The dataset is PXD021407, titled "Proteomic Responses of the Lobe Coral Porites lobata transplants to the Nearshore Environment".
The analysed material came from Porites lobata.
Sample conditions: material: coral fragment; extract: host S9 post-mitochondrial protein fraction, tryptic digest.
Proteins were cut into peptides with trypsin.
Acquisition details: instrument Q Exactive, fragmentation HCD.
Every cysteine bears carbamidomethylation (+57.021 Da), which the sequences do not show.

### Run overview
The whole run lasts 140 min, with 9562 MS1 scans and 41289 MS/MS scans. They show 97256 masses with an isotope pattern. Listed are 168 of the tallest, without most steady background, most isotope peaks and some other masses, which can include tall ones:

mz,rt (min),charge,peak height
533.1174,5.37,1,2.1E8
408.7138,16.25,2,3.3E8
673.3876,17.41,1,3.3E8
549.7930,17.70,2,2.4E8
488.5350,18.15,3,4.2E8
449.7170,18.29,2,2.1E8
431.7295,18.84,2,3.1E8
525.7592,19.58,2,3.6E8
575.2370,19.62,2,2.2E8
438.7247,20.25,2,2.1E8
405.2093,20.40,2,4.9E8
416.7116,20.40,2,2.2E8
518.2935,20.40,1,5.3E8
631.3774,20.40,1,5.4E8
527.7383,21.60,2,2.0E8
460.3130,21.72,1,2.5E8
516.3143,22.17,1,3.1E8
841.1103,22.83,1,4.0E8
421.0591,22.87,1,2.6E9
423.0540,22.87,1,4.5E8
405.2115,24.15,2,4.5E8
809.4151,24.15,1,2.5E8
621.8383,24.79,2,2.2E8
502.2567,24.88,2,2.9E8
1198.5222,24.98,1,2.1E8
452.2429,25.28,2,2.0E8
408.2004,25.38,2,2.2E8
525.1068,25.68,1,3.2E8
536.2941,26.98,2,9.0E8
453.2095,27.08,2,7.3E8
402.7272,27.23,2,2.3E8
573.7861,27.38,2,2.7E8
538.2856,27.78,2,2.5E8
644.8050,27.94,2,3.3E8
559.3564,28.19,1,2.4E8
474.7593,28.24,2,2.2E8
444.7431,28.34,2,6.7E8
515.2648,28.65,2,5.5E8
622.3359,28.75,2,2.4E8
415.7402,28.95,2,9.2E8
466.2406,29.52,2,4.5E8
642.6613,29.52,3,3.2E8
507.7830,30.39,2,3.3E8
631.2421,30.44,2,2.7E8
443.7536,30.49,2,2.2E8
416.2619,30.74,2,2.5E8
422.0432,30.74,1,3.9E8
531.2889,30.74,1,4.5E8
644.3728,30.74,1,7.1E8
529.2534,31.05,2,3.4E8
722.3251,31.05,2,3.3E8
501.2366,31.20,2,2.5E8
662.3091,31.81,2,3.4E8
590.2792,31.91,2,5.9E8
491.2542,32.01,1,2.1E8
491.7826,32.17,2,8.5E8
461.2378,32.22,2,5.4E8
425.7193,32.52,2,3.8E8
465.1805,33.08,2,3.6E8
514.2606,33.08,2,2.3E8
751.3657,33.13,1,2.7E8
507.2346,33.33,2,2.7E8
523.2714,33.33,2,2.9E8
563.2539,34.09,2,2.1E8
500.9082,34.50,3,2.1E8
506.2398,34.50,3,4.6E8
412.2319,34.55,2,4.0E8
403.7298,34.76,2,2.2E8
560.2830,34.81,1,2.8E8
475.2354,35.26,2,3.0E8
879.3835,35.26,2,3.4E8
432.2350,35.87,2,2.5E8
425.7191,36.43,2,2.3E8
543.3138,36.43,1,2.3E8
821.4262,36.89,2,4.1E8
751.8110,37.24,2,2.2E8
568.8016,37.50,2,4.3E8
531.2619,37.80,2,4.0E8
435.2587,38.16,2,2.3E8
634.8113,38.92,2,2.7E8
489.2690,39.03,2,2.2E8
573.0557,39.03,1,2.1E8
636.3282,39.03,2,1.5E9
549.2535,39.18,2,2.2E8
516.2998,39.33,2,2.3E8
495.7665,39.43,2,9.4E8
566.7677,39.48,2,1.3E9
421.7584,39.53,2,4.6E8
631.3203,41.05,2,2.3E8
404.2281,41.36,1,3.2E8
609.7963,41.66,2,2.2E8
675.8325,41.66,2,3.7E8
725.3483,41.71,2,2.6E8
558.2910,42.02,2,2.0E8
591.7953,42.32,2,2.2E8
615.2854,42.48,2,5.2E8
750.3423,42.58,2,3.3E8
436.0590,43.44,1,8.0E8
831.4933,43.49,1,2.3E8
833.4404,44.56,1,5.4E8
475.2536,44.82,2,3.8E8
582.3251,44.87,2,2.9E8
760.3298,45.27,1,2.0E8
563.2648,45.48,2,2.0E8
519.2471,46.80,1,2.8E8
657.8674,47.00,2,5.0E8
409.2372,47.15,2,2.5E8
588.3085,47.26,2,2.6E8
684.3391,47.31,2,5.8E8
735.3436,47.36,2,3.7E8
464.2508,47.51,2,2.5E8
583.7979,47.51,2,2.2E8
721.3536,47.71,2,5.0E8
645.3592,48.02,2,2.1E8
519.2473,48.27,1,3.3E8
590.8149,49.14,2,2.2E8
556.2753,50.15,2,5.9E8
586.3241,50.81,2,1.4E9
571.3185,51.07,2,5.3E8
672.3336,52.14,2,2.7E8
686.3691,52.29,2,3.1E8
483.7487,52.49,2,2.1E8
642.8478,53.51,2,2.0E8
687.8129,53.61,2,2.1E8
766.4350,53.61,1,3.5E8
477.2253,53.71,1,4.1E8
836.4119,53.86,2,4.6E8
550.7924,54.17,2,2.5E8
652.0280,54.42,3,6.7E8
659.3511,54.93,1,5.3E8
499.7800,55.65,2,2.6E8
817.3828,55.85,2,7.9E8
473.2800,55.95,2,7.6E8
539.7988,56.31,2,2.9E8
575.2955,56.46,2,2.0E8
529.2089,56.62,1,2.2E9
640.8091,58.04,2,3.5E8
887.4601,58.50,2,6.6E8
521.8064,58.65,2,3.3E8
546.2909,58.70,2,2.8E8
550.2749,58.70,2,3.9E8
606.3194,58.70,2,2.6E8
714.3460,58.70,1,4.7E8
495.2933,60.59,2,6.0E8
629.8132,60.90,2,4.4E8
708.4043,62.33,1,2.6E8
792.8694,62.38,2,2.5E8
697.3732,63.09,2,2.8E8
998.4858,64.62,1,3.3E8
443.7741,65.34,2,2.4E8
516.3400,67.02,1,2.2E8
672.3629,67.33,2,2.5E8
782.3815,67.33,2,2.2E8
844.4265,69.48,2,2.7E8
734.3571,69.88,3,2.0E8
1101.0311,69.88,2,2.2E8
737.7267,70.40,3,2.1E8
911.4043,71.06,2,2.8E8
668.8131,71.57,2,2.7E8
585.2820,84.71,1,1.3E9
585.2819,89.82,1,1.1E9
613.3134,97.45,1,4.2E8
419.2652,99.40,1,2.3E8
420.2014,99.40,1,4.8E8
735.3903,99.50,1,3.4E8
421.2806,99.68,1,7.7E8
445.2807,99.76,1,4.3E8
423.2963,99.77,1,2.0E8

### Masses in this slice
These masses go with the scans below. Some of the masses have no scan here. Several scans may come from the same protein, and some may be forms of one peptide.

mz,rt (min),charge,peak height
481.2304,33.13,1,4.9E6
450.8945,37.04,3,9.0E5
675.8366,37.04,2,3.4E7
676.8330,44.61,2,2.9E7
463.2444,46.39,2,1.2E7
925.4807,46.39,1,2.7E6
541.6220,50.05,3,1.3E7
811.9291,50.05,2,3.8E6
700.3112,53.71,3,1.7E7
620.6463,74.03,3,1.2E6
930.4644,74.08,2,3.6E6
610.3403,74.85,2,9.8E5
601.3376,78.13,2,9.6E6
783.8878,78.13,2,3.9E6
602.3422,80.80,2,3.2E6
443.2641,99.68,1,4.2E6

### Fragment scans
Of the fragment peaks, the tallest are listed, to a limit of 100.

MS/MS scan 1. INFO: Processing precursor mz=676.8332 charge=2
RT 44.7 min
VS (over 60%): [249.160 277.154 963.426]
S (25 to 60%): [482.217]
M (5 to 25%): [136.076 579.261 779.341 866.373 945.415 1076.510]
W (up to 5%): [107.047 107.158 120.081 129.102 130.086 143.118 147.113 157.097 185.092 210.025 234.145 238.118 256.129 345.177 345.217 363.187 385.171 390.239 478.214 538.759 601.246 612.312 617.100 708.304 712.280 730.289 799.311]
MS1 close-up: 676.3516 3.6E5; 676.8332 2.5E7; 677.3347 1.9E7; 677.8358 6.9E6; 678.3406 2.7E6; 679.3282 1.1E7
Peaks accounted for: y_1 +K = 147.113, y_2 +S = 234.145, y_3 +E = 363.187, y_4 +D = 478.214, y_5 +T = 579.261, y_6 +E = 708.304, y_7 +A = 779.341, y_8 +S = 866.373, y_9 +P = 963.426, y_9²⁺ = 482.217, y_10 +I = 1076.510, y_10²⁺ = 538.759, b_2 +YL = 277.154, b_3 +I = 390.239, y_1-H2O = 129.102, y_1-NH3 = 130.086, y_3-H2O = 345.177, y_9-H2O = 945.415, a_2 = 249.160, internal PS-CO = 157.097, internal PS = 185.092, internal PSA-H2O = 238.118, internal PSA = 256.129, internal PSAE = 385.171, internal PSAETD = 601.246, Y immonium = 136.076
Sequences that fit:
* YLIPSAETDESK	0.99
Source protein: 14-3-3 domain-containing protein (PLOB_00047450, A0ABN8PT63)

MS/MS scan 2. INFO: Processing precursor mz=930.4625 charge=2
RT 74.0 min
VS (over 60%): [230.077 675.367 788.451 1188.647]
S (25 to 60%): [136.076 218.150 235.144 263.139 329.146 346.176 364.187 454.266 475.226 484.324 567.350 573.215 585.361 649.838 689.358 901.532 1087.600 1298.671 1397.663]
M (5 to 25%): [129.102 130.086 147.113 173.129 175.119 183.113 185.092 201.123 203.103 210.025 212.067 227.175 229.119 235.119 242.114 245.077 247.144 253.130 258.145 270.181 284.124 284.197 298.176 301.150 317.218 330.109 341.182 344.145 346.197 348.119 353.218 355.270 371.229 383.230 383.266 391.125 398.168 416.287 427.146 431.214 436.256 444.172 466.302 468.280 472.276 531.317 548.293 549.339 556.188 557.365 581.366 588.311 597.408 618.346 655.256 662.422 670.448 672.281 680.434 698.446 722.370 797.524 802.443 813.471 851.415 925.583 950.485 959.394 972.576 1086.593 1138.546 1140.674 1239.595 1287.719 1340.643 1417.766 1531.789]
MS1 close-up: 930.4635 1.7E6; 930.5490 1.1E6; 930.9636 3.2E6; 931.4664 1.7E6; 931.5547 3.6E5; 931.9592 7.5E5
Peaks accounted for: y_1 +K = 147.113, y_7 = 851.415, y_8 +V = 950.485, y_11 +TGM = 1239.595, y_12 +T = 1340.643, y_13 +G = 1397.663, b_2 +VY = 263.139, b_3 +T = 364.187, b_7 = 722.370, b_11 = 1138.546, y_1-H2O = 129.102, y_1-NH3 = 130.086, b_3-H2O = 346.176, a_2 = 235.144, Y immonium = 136.076
Sequences that fit:
* VYTVGTTGMVEEFDALK	0.98
Source protein: Phosphoglycolate phosphatase (PLOB_00012623, A0ABN8NDE5)

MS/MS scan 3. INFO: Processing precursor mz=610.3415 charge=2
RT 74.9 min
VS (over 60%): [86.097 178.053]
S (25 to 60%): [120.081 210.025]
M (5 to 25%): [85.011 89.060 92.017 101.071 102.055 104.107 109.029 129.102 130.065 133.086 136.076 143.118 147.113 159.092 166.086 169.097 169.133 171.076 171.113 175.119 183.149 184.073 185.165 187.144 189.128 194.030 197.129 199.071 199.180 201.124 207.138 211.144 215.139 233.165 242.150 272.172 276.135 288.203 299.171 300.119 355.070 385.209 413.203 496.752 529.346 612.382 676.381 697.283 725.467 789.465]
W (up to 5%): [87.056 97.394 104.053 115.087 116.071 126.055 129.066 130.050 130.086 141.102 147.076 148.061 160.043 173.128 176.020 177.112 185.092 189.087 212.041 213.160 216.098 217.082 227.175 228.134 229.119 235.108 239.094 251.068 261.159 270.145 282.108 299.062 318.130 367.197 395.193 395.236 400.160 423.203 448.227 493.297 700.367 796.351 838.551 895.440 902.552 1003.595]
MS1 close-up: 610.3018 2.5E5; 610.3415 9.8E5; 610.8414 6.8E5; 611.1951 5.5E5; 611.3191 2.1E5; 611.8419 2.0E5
Peaks accounted for: y_1 +R = 175.119, y_2 +L = 288.203, y_4 +QL = 529.346, y_5 +M[+15.9949] = 676.381, y_6 +I = 789.465, y_6²⁺ = 395.236, y_7 +L = 902.552, y_8 +T = 1003.595, b_2 +ES = 217.082, b_3 +T = 318.130, y_5-CH4SO = 612.382, y_6-CH4SO = 725.467, y_7-CH4SO = 838.551, y_8-H2O²⁺ = 493.297, b_2-H2O = 199.071, b_3-H2O = 300.119, b_4-H2O = 413.203, a_1 = 102.055, a_2 = 189.087, L/I immonium = 86.097, Q immonium = 101.071, M immonium = 104.053
Sequences that fit:
* ESTLIM[+15.9949]QLLR	0.99
Source protein: 14-3-3 domain-containing protein (PLOB_00047450, A0ABN8PT63)

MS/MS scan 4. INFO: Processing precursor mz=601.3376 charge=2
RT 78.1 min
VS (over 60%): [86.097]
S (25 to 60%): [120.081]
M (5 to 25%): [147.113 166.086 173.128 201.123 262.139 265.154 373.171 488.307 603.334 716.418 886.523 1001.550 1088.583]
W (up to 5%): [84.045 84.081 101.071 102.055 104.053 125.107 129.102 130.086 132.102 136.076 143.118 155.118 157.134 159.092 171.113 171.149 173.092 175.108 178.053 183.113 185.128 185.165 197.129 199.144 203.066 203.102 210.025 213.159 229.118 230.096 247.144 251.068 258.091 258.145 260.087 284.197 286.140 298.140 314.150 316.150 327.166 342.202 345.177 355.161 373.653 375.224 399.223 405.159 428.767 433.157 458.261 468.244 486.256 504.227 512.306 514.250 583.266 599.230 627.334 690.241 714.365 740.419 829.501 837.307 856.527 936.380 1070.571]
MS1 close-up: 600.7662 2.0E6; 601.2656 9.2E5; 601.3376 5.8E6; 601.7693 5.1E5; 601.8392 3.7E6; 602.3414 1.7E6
Peaks accounted for: y_1 +K = 147.113, y_2 +D = 262.139, y_3 +L = 375.224, y_4 +L = 488.307, y_5 +D = 603.334, y_6 +L = 716.418, y_7 +I = 829.501, y_8 +G = 886.523, y_9 +D = 1001.550, y_10 +S = 1088.583, b_2 +IS = 201.123, b_3 +D = 316.150, b_4 +G = 373.171, b_5 +I = 486.256, b_7 +LD = 714.365, y_1-H2O = 129.102, y_1-NH3 = 130.086, y_10-H2O = 1070.571, b_2-H2O = 183.113, b_3-H2O = 298.140, b_4-H2O = 355.161, b_5-H2O = 468.244, a_2 = 173.128, a_4 = 345.177, a_5 = 458.261, internal GI-CO = 143.118, internal GI = 171.113, internal SD = 203.066, internal LD = 229.118, internal SDG = 260.087, internal GIL = 284.197, internal DGI = 286.140, internal ILD = 342.202, internal DGIL = 399.223, K-NH3 immonium = 84.081, L/I immonium = 86.097
Sequences that fit:
* ISDGILDLLDK	0.99
Source protein: 14-3-3 domain-containing protein (PLOB_00047450, A0ABN8PT63)

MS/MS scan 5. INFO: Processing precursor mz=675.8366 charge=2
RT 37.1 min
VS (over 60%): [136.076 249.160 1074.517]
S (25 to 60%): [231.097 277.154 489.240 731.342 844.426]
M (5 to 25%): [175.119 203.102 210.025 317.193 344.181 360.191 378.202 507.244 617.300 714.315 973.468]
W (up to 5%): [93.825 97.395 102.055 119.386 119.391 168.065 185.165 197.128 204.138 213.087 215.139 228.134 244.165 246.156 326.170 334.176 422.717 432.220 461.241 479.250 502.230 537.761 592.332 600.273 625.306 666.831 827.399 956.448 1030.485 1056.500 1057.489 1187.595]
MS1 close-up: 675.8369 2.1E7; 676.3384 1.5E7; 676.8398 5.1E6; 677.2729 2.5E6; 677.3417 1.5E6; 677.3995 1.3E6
Peaks accounted for: y_1 +R = 175.119, y_2 +A = 246.156, y_3 +A = 317.193, y_4 +D = 432.220, y_5 +G = 489.240, y_6 +Q = 617.300, y_7 +N = 731.342, y_8 +I = 844.426, y_8²⁺ = 422.717, y_9 +E = 973.468, y_10 +T = 1074.517, y_10²⁺ = 537.761, y_11 +I = 1187.595, b_2 +YI = 277.154, b_3 +T = 378.202, b_4 +E = 507.244, y_6-NH3 = 600.273, y_7-NH3 = 714.315, y_8-NH3 = 827.399, y_9-NH3 = 956.448, y_10-H2O = 1056.500, y_10-NH3 = 1057.489, b_3-H2O = 360.191, a_2 = 249.160, a_4 = 479.250, precursor-H2O²⁺ = 666.831, internal IT-H2O = 197.128, internal TE-CO = 203.102, internal TE-H2O = 213.087, internal IT = 215.139, internal IN = 228.134, internal TE = 231.097, internal ITE-H2O = 326.170, internal ITE = 344.181, E immonium = 102.055, Y immonium = 136.076
Sequences that fit:
* YITEINQGDAAR	0.99
Source protein: 14-3-3 domain-containing protein (PLOB_00047450, A0ABN8PT63)

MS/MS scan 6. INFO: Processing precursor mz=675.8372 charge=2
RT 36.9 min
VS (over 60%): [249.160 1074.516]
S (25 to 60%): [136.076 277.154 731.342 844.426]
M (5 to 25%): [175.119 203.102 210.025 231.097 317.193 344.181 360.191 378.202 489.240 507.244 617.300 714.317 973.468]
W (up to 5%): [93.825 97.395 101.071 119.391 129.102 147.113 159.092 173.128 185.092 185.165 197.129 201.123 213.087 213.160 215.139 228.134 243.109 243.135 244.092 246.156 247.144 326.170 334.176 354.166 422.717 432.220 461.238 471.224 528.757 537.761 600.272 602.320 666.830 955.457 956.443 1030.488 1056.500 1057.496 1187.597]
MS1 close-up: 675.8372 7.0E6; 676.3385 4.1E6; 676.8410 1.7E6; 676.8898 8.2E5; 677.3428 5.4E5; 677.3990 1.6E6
Same precursor as scan 5 and at about the same time. Shared peaks include scan 5's y_6, y_7, y_8, y_8²⁺, y_9, y_10, y_10²⁺ and y_11.
Peaks accounted for: y_1 +R = 175.119, y_2 +A = 246.156, y_3 +A = 317.193, y_4 +D = 432.220, y_5 +G = 489.240, y_6 +Q = 617.300, y_7 +N = 731.342, y_8 +I = 844.426, y_8²⁺ = 422.717, y_9 +E = 973.468, y_10 +T = 1074.516, y_10²⁺ = 537.761, y_11 +I = 1187.597, b_2 +YI = 277.154, b_3 +T = 378.202, b_4 +E = 507.244, y_6-NH3 = 600.272, y_7-NH3 = 714.317, y_9-H2O = 955.457, y_9-NH3 = 956.443, y_10-H2O = 1056.500, y_10-NH3 = 1057.496, y_10-H2O²⁺ = 528.757, b_3-H2O = 360.191, b_5-H2O = 602.320, a_2 = 249.160, precursor-H2O²⁺ = 666.830, internal IT-H2O = 197.129, internal TE-CO = 203.102, internal TE-H2O = 213.087, internal IT = 215.139, internal IN = 228.134, internal TE = 231.097, internal NQ = 243.109, internal EI = 243.135, internal GDA = 244.092, internal ITE-H2O = 326.170, internal ITE = 344.181, Q immonium = 101.071, Y immonium = 136.076
Sequences that fit:
* YITEINQGDAAR	0.99
Source protein: 14-3-3 domain-containing protein (PLOB_00047450, A0ABN8PT63)

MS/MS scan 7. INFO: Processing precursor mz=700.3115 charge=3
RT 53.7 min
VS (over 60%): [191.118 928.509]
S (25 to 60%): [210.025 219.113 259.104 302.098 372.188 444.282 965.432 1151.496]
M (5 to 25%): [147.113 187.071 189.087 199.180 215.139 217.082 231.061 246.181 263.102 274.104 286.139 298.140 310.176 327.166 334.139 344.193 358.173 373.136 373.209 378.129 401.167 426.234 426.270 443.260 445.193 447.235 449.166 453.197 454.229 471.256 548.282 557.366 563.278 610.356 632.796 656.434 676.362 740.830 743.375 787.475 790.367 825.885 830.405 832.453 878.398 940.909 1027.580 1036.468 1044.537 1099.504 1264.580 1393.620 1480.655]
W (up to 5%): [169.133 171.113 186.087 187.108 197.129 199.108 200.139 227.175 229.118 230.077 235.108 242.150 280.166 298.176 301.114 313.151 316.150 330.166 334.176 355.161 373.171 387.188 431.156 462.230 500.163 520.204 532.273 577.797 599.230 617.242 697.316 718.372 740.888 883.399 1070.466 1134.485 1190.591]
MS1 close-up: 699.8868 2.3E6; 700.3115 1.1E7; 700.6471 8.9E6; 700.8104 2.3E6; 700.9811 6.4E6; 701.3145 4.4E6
Peaks accounted for: y_1 +K = 147.113, y_2 +Y = 310.176, y_3 +H = 447.235, y_4 +T = 548.282, y_7 +SNE = 878.398, y_8 +S = 965.432, y_9 +A = 1036.468, y_10 +D = 1151.496, y_11 +L = 1264.580, y_11²⁺ = 632.796, y_12 +E = 1393.620, y_12²⁺ = 697.316, y_13 +S = 1480.655, y_13²⁺ = 740.830, y_14²⁺ +V = 790.367, y_15²⁺ +A = 825.885, y_16²⁺ +D = 883.399, y_17²⁺ +D = 940.909, b_2 +AF = 219.113, b_3 +D = 334.139, b_4 +D = 449.166, b_5 +A = 520.204, b_11 = 1134.485, b_4-H2O = 431.156, a_2 = 191.118, internal DAS = 274.104, internal DAV = 286.139, internal VSE-H2O = 298.140, internal DDA = 302.098, internal VSE = 316.150, internal SEL = 330.166, internal DAVS = 373.171, internal FDD = 378.129, internal AVSE = 387.188, internal DDAV = 401.167, internal SELD = 445.193
Sequences that fit:
* AFDDAVSELDASSNETHYK	0.99
Source protein: 14-3-3 domain-containing protein (PLOB_00047450, A0ABN8PT63)
Another precursor seems to contribute: SGNIVPISVNVGDK [z=2] - b_3 = 259.104, b_4 = 372.188, b_5 = 471.256, y_5 = 532.273, y_7 = 718.372, y_9 = 928.509, y_10 = 1027.580

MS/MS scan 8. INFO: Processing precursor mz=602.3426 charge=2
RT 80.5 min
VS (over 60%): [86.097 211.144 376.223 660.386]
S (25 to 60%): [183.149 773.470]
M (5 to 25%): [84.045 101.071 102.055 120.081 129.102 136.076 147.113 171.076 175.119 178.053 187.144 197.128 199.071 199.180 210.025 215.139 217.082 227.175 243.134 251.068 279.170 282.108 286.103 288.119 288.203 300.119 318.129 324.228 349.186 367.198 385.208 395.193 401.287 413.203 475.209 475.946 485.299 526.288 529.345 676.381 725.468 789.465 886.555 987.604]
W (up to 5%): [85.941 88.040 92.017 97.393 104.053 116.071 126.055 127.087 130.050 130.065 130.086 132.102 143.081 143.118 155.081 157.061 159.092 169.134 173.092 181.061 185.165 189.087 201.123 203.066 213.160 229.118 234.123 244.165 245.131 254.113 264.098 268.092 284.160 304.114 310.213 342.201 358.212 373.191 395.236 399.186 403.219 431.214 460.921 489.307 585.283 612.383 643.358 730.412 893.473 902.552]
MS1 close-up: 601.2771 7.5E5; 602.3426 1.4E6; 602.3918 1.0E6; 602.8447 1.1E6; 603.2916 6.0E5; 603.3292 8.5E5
Against scan 3, this peptide measures about 16.00 Da lighter. Recurring here: scan 3's b_2, b_3, y_1, y_2 and y_4. Moved by the same mass: scan 3's y_5 to 660.386, y_6 to 773.470, y_7 to 886.555, y_8 to 987.604.
Peaks accounted for: y_1 +R = 175.119, y_2 +L = 288.203, y_3 +L = 401.287, y_4 +Q = 529.345, y_5 +M = 660.386, y_6 +I = 773.470, y_7 +L = 886.555, y_8 +T = 987.604, b_2 +ES = 217.082, b_3 +T = 318.129, b_4 +L = 431.214, y_5-NH3 = 643.358, y_8-H2O²⁺ = 485.299, b_2-H2O = 199.071, b_3-H2O = 300.119, b_4-H2O = 413.203, b_5-H2O = 526.288, a_1 = 102.055, a_2 = 189.087, a_4 = 403.219, internal IMQ = 373.191, E-H2O immonium = 84.045, L/I immonium = 86.097, Q immonium = 101.071, M immonium = 104.053
Sequences that fit:
* ESTLIMQLLR	0.99
Source protein: 14-3-3 domain-containing protein (PLOB_00047450, A0ABN8PT63)

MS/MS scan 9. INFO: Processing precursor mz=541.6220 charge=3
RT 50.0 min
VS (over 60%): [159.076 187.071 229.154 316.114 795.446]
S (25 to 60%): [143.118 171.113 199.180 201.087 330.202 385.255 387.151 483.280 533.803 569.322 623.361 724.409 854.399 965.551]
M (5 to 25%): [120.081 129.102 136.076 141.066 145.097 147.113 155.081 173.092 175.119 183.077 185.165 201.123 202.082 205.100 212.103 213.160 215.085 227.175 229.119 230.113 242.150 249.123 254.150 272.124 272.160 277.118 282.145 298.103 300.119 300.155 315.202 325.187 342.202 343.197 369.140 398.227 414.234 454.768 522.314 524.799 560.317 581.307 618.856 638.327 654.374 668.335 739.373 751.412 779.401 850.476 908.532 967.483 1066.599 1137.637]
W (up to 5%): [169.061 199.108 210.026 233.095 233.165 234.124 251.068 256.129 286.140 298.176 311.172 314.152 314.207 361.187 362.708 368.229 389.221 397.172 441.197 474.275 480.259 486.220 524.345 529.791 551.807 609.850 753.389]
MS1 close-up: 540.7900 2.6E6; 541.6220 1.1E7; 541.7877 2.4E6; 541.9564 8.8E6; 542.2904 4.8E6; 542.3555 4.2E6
Peaks accounted for: y_1 +R = 175.119, y_3 +PI = 385.255, y_4 +H = 522.314, y_5 +T = 623.361, y_6 +T = 724.409, y_6²⁺ = 362.708, y_7 +A = 795.446, y_7²⁺ = 398.227, y_8 +L = 908.532, y_8²⁺ = 454.768, y_9 +G = 965.551, y_9²⁺ = 483.280, y_10 +T = 1066.599, y_10²⁺ = 533.803, y_11 +A = 1137.637, y_11²⁺ = 569.322, y_12²⁺ +V = 618.856, y_13²⁺ +A = 654.374, b_2 +DA = 187.071, b_3 +E = 316.114, b_4 +A = 387.151, b_5 +V = 486.220, b_14²⁺ = 668.335, y_3-NH3 = 368.229, y_7-H2O²⁺ = 389.221, y_9-H2O²⁺ = 474.275, y_10-H2O²⁺ = 524.799, y_11-H2O²⁺ = 560.317, y_12-H2O²⁺ = 609.850, b_2-H2O = 169.061, b_3-H2O = 298.103, b_4-H2O = 369.140, a_2 = 159.076, internal AV-CO = 143.118, internal AT-CO = 145.097, internal AT-H2O = 155.081, internal AV = 171.113, internal AT = 173.092, internal AE-H2O = 183.077, internal AE = 201.087, internal ATG-H2O = 212.103, internal ATG = 230.113, internal AVA = 242.150, internal VAT-H2O = 254.150, internal AEA = 272.124, internal VAT = 272.160, internal EAV-H2O = 282.145, internal EAV = 300.155, internal AVAT = 343.197
Sequences that fit:
* DAEAVATGLATTHPIR	0.99
Source protein: 14-3-3 domain-containing protein (PLOB_00047450, A0ABN8PT63)

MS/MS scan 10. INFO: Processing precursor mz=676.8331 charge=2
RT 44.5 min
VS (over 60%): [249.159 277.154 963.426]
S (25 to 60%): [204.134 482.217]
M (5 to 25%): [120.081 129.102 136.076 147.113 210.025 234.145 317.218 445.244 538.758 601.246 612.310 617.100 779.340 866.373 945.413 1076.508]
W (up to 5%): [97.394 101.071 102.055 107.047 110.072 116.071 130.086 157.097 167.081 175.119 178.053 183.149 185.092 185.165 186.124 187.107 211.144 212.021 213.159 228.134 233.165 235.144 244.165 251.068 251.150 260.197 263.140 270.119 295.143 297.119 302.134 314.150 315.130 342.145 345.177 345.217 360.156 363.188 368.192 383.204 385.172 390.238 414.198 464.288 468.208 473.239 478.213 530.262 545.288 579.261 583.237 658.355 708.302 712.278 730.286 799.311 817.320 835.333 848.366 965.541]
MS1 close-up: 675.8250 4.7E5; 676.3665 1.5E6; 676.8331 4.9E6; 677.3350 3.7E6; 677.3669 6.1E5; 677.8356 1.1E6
The same precursor as scan 1 and at about the same time. Shared peaks include that scan's y_5, y_6, y_7, y_8, y_9, y_9²⁺, y_10 and y_10²⁺.
Peaks accounted for: y_1 +K = 147.113, y_2 +S = 234.145, y_3 +E = 363.188, y_4 +D = 478.213, y_5 +T = 579.261, y_6 +E = 708.302, y_7 +A = 779.340, y_8 +S = 866.373, y_9 +P = 963.426, y_9²⁺ = 482.217, y_10 +I = 1076.508, y_10²⁺ = 538.758, b_2 +YL = 277.154, b_3 +I = 390.238, y_1-H2O = 129.102, y_1-NH3 = 130.086, y_3-H2O = 345.177, y_8-H2O = 848.366, y_9-H2O = 945.413, a_2 = 249.159, internal PS-CO = 157.097, internal PS-H2O = 167.081, internal IP-CO = 183.149, internal PS = 185.092, internal IP = 211.144, internal AET = 302.134, internal PSAE = 385.172, internal PSAETD = 601.246, E immonium = 102.055, Y immonium = 136.076
Sequences that fit:
* YLIPSAETDESK	0.99
Source protein: 14-3-3 domain-containing protein (PLOB_00047450, A0ABN8PT63)

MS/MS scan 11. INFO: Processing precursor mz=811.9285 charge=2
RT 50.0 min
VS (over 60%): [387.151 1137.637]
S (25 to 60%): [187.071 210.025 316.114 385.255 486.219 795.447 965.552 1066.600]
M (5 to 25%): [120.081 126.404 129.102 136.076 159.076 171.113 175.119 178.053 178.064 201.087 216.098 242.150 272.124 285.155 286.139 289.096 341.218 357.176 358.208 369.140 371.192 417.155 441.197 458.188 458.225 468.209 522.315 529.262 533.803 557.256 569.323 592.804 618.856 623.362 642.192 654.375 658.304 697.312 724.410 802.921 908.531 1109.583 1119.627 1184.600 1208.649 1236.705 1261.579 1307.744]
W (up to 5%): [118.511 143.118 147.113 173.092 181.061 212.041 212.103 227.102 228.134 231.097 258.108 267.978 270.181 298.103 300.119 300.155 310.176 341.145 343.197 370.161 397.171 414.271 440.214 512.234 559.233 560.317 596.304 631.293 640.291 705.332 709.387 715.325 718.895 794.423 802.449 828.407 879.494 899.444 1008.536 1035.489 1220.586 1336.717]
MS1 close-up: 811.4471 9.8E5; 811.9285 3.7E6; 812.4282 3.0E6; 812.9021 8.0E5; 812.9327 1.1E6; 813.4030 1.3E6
Same neutral mass as scan 9, at another charge and at about the same time. The peaks in common include that scan's y_8, y_9, y_10, y_10²⁺, y_11, y_11²⁺, y_12²⁺ and y_13²⁺.
Peaks accounted for: y_1 +R = 175.119, y_3 +PI = 385.255, y_4 +H = 522.315, y_5 +T = 623.362, y_6 +T = 724.410, y_7 +A = 795.447, y_8 +L = 908.531, y_9 +G = 965.552, y_10 +T = 1066.600, y_10²⁺ = 533.803, y_11 +A = 1137.637, y_11²⁺ = 569.323, y_12 +V = 1236.705, y_12²⁺ = 618.856, y_13 +A = 1307.744, y_13²⁺ = 654.375, y_14²⁺ +E = 718.895, b_2 +DA = 187.071, b_3 +E = 316.114, b_4 +A = 387.151, b_5 +V = 486.219, b_6 +A = 557.256, b_7 +T = 658.304, b_8 +G = 715.325, b_9 +L = 828.407, b_10 +A = 899.444, y_11-H2O = 1119.627, y_11-H2O²⁺ = 560.317, b_3-H2O = 298.103, b_4-H2O = 369.140, b_5-H2O = 468.209, b_7-H2O = 640.291, b_8-H2O = 697.312, b_13-H2O = 1220.586, a_2 = 159.076, a_5 = 458.225, a_6 = 529.262, precursor-H2O²⁺ = 802.921, internal AV-CO = 143.118, internal AV = 171.113, internal AT = 173.092, internal AE = 201.087, internal AVA = 242.150, internal AEA = 272.124, internal EAV = 300.155, internal AVAT = 343.197, internal AEAV = 371.192
Sequences that fit:
* DAEAVATGLATTHPIR	0.99
Source protein: 14-3-3 domain-containing protein (PLOB_00047450, A0ABN8PT63)
Another precursor seems to contribute: CQQVTEAVLSAQYK [z=2] - y_1 = 147.113, b_2 = 289.096, y_2 = 310.176, b_3 = 417.155, y_5 = 596.304, y_6 = 709.387, y_8 = 879.494, y_9 = 1008.536, y_10 = 1109.583, y_11 = 1208.649, y_12 = 1336.717

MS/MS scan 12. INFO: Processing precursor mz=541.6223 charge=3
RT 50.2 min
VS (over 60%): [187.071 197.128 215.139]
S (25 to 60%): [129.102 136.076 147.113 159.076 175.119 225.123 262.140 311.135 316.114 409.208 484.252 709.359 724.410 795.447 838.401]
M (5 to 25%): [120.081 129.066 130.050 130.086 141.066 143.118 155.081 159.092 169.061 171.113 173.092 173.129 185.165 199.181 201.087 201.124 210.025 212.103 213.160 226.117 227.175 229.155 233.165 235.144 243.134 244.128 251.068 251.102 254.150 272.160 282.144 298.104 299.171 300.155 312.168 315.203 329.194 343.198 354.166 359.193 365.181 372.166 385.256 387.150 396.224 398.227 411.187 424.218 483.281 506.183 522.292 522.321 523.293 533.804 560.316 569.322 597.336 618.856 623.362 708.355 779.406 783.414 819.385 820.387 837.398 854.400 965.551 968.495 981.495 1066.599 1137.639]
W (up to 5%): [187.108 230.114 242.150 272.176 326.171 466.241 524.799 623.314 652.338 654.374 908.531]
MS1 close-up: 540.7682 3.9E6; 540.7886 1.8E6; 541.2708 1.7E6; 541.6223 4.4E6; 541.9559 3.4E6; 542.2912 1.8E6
The same precursor as scan 9 and at about the same time. Recurring here: that scan's y_9, y_9²⁺, y_10, y_10²⁺, y_11, y_11²⁺, y_12²⁺ and y_13²⁺.
Peaks accounted for: y_1 +R = 175.119, y_3 +PI = 385.256, y_5 +TH = 623.362, y_6 +T = 724.410, y_7 +A = 795.447, y_7²⁺ = 398.227, y_8 +L = 908.531, y_9 +G = 965.551, y_9²⁺ = 483.281, y_10 +T = 1066.599, y_10²⁺ = 533.804, y_11 +A = 1137.639, y_11²⁺ = 569.322, y_12²⁺ +V = 618.856, y_13²⁺ +A = 654.374, b_2 +DA = 187.071, b_3 +E = 316.114, b_4 +A = 387.150, y_10-H2O²⁺ = 524.799, y_11-H2O²⁺ = 560.316, b_2-H2O = 169.061, b_3-H2O = 298.104, a_2 = 159.076, internal ATG-H2O = 212.103, internal ATG = 230.114, internal AVA = 242.150, internal VAT-H2O = 254.150, internal VAT = 272.160, internal EAV-H2O = 282.144, internal EAV = 300.155, internal AVAT = 343.198
Sequences that fit:
* DAEAVATGLATTHPIR	0.99
Source protein: 14-3-3 domain-containing protein (PLOB_00047450, A0ABN8PT63)
Another precursor seems to contribute: EIEGELFDK [z=2] - y_1 = 147.113, b_2 = 243.134, y_2 = 262.140, y_3 = 409.208, y_4 = 522.292, y_6 = 708.355, y_7 = 837.398

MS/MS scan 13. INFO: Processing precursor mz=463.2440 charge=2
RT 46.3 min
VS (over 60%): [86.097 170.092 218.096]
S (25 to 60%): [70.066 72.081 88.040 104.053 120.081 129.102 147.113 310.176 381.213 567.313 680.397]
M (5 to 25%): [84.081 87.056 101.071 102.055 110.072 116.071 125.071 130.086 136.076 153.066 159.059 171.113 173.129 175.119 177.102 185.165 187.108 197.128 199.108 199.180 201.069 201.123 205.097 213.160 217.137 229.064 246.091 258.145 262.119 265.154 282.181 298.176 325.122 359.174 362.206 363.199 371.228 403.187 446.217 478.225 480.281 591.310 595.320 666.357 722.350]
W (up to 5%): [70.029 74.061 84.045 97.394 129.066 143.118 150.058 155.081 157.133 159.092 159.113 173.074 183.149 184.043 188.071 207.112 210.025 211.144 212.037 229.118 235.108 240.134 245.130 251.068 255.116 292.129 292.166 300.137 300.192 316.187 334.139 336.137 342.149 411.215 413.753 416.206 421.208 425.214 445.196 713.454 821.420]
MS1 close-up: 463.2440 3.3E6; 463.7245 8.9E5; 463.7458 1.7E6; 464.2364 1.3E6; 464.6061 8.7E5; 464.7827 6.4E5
Peaks accounted for: y_1 +K = 147.113, y_2 +Y = 310.176, y_3 +A = 381.213, y_4 +V = 480.281, y_5 +S = 567.313, y_6 +L = 680.397, b_2 +NM = 246.091, b_3 +L = 359.174, y_1-H2O = 129.102, y_1-NH3 = 130.086, y_2-H2O = 292.166, b_2-NH3 = 229.064, b_3-NH3 = 342.149, a_1 = 87.056, a_2 = 218.096, internal VA-CO = 143.118, internal SV-CO = 159.113, internal VA = 171.113, internal LS-CO = 173.129, internal SV = 187.108, internal LS = 201.123, internal AY-CO = 207.112, internal ML-CO = 217.137, internal AY = 235.108, internal SVA-H2O = 240.134, internal ML = 245.130, internal SVA = 258.145, internal LSV-H2O = 282.181, internal LSV = 300.192, internal LSVA = 371.228, internal SVAY = 421.208, V immonium = 72.081, K-NH3 immonium = 84.081, L/I immonium = 86.097, M immonium = 104.053, Y immonium = 136.076
Sequences that fit:
* NMLSVAYK	0.99
Source protein: 14-3-3 domain-containing protein (PLOB_00047450, A0ABN8PT63)

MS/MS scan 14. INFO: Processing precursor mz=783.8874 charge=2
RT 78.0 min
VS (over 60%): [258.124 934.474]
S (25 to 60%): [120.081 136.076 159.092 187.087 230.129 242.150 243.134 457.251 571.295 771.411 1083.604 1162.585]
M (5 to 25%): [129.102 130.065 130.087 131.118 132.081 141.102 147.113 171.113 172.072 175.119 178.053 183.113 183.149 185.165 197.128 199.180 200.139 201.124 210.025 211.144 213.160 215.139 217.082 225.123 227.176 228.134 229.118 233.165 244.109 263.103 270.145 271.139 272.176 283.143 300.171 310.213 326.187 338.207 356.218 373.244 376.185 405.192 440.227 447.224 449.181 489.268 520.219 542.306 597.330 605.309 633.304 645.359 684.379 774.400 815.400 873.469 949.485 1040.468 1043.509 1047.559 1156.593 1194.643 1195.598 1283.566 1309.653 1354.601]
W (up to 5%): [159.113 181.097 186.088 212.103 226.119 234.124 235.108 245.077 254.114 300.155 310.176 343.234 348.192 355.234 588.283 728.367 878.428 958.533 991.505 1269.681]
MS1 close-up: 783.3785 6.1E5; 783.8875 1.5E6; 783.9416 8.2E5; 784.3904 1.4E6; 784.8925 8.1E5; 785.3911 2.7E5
Peaks accounted for: y_1 +R = 175.119, y_4 +PGQ = 457.251, y_5 +N = 571.295, y_6 +L = 684.379, y_7 +S = 771.411, y_8 +Y = 934.474, y_9 +I = 1047.559, y_10 +D = 1162.585, y_11 +F = 1309.653, b_2 +AW = 258.124, b_3 +F = 405.192, b_4 +D = 520.219, b_5 +I = 633.304, y_4-NH3 = 440.227, a_2 = 230.129, a_5 = 605.309, internal SL-H2O = 183.113, internal GQ = 186.088, internal LN-CO = 200.139, internal SL = 201.124, internal NP = 212.103, internal LN = 228.134, internal DI = 229.118, internal FD-CO = 235.108, internal FD = 263.103, internal FDI = 376.185, internal WFD = 449.181, F immonium = 120.081, Y immonium = 136.076, W immonium = 159.092
Sequences that fit:
* AWFDIYSLNPGQR	0.99
Source protein: palmitoyl-protein hydrolase (PLOB_00017473, A0ABN8R9Q1)

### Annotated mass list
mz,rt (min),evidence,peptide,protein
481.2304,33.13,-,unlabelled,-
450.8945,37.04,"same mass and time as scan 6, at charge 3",YITEINQGDAAR,14-3-3 domain-containing protein (A0ABN8PT63)
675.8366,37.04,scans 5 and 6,YITEINQGDAAR,14-3-3 domain-containing protein (A0ABN8PT63)
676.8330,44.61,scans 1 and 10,YLIPSAETDESK,14-3-3 domain-containing protein (A0ABN8PT63)
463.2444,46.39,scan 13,NMLSVAYK,14-3-3 domain-containing protein (A0ABN8PT63)
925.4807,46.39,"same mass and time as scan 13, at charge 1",NMLSVAYK,14-3-3 domain-containing protein (A0ABN8PT63)
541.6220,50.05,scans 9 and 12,DAEAVATGLATTHPIR,14-3-3 domain-containing protein (A0ABN8PT63)
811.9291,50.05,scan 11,DAEAVATGLATTHPIR,14-3-3 domain-containing protein (A0ABN8PT63)
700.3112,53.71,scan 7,AFDDAVSELDASSNETHYK,14-3-3 domain-containing protein (A0ABN8PT63)
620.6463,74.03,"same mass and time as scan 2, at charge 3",VYTVGTTGMVEEFDALK,Phosphoglycolate phosphatase (A0ABN8NDE5)
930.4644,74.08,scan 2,VYTVGTTGMVEEFDALK,Phosphoglycolate phosphatase (A0ABN8NDE5)
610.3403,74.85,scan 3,ESTLIM[+15.9949]QLLR,14-3-3 domain-containing protein (A0ABN8PT63)
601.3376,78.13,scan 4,ISDGILDLLDK,14-3-3 domain-containing protein (A0ABN8PT63)
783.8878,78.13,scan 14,AWFDIYSLNPGQR,palmitoyl-protein hydrolase (A0ABN8R9Q1)
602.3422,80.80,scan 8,ESTLIMQLLR,14-3-3 domain-containing protein (A0ABN8PT63)
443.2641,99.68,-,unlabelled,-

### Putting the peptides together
- Scans 1, 3, 4, 5, 6, 7, 8, 9, 10, 11, 12 and 13: 7 peptides of 14-3-3 domain-containing protein (PLOB_00047450, A0ABN8PT63). These scans cover residues 32-39, 83-105, 118-129, 142-157 and 185-213 of its 228 residues.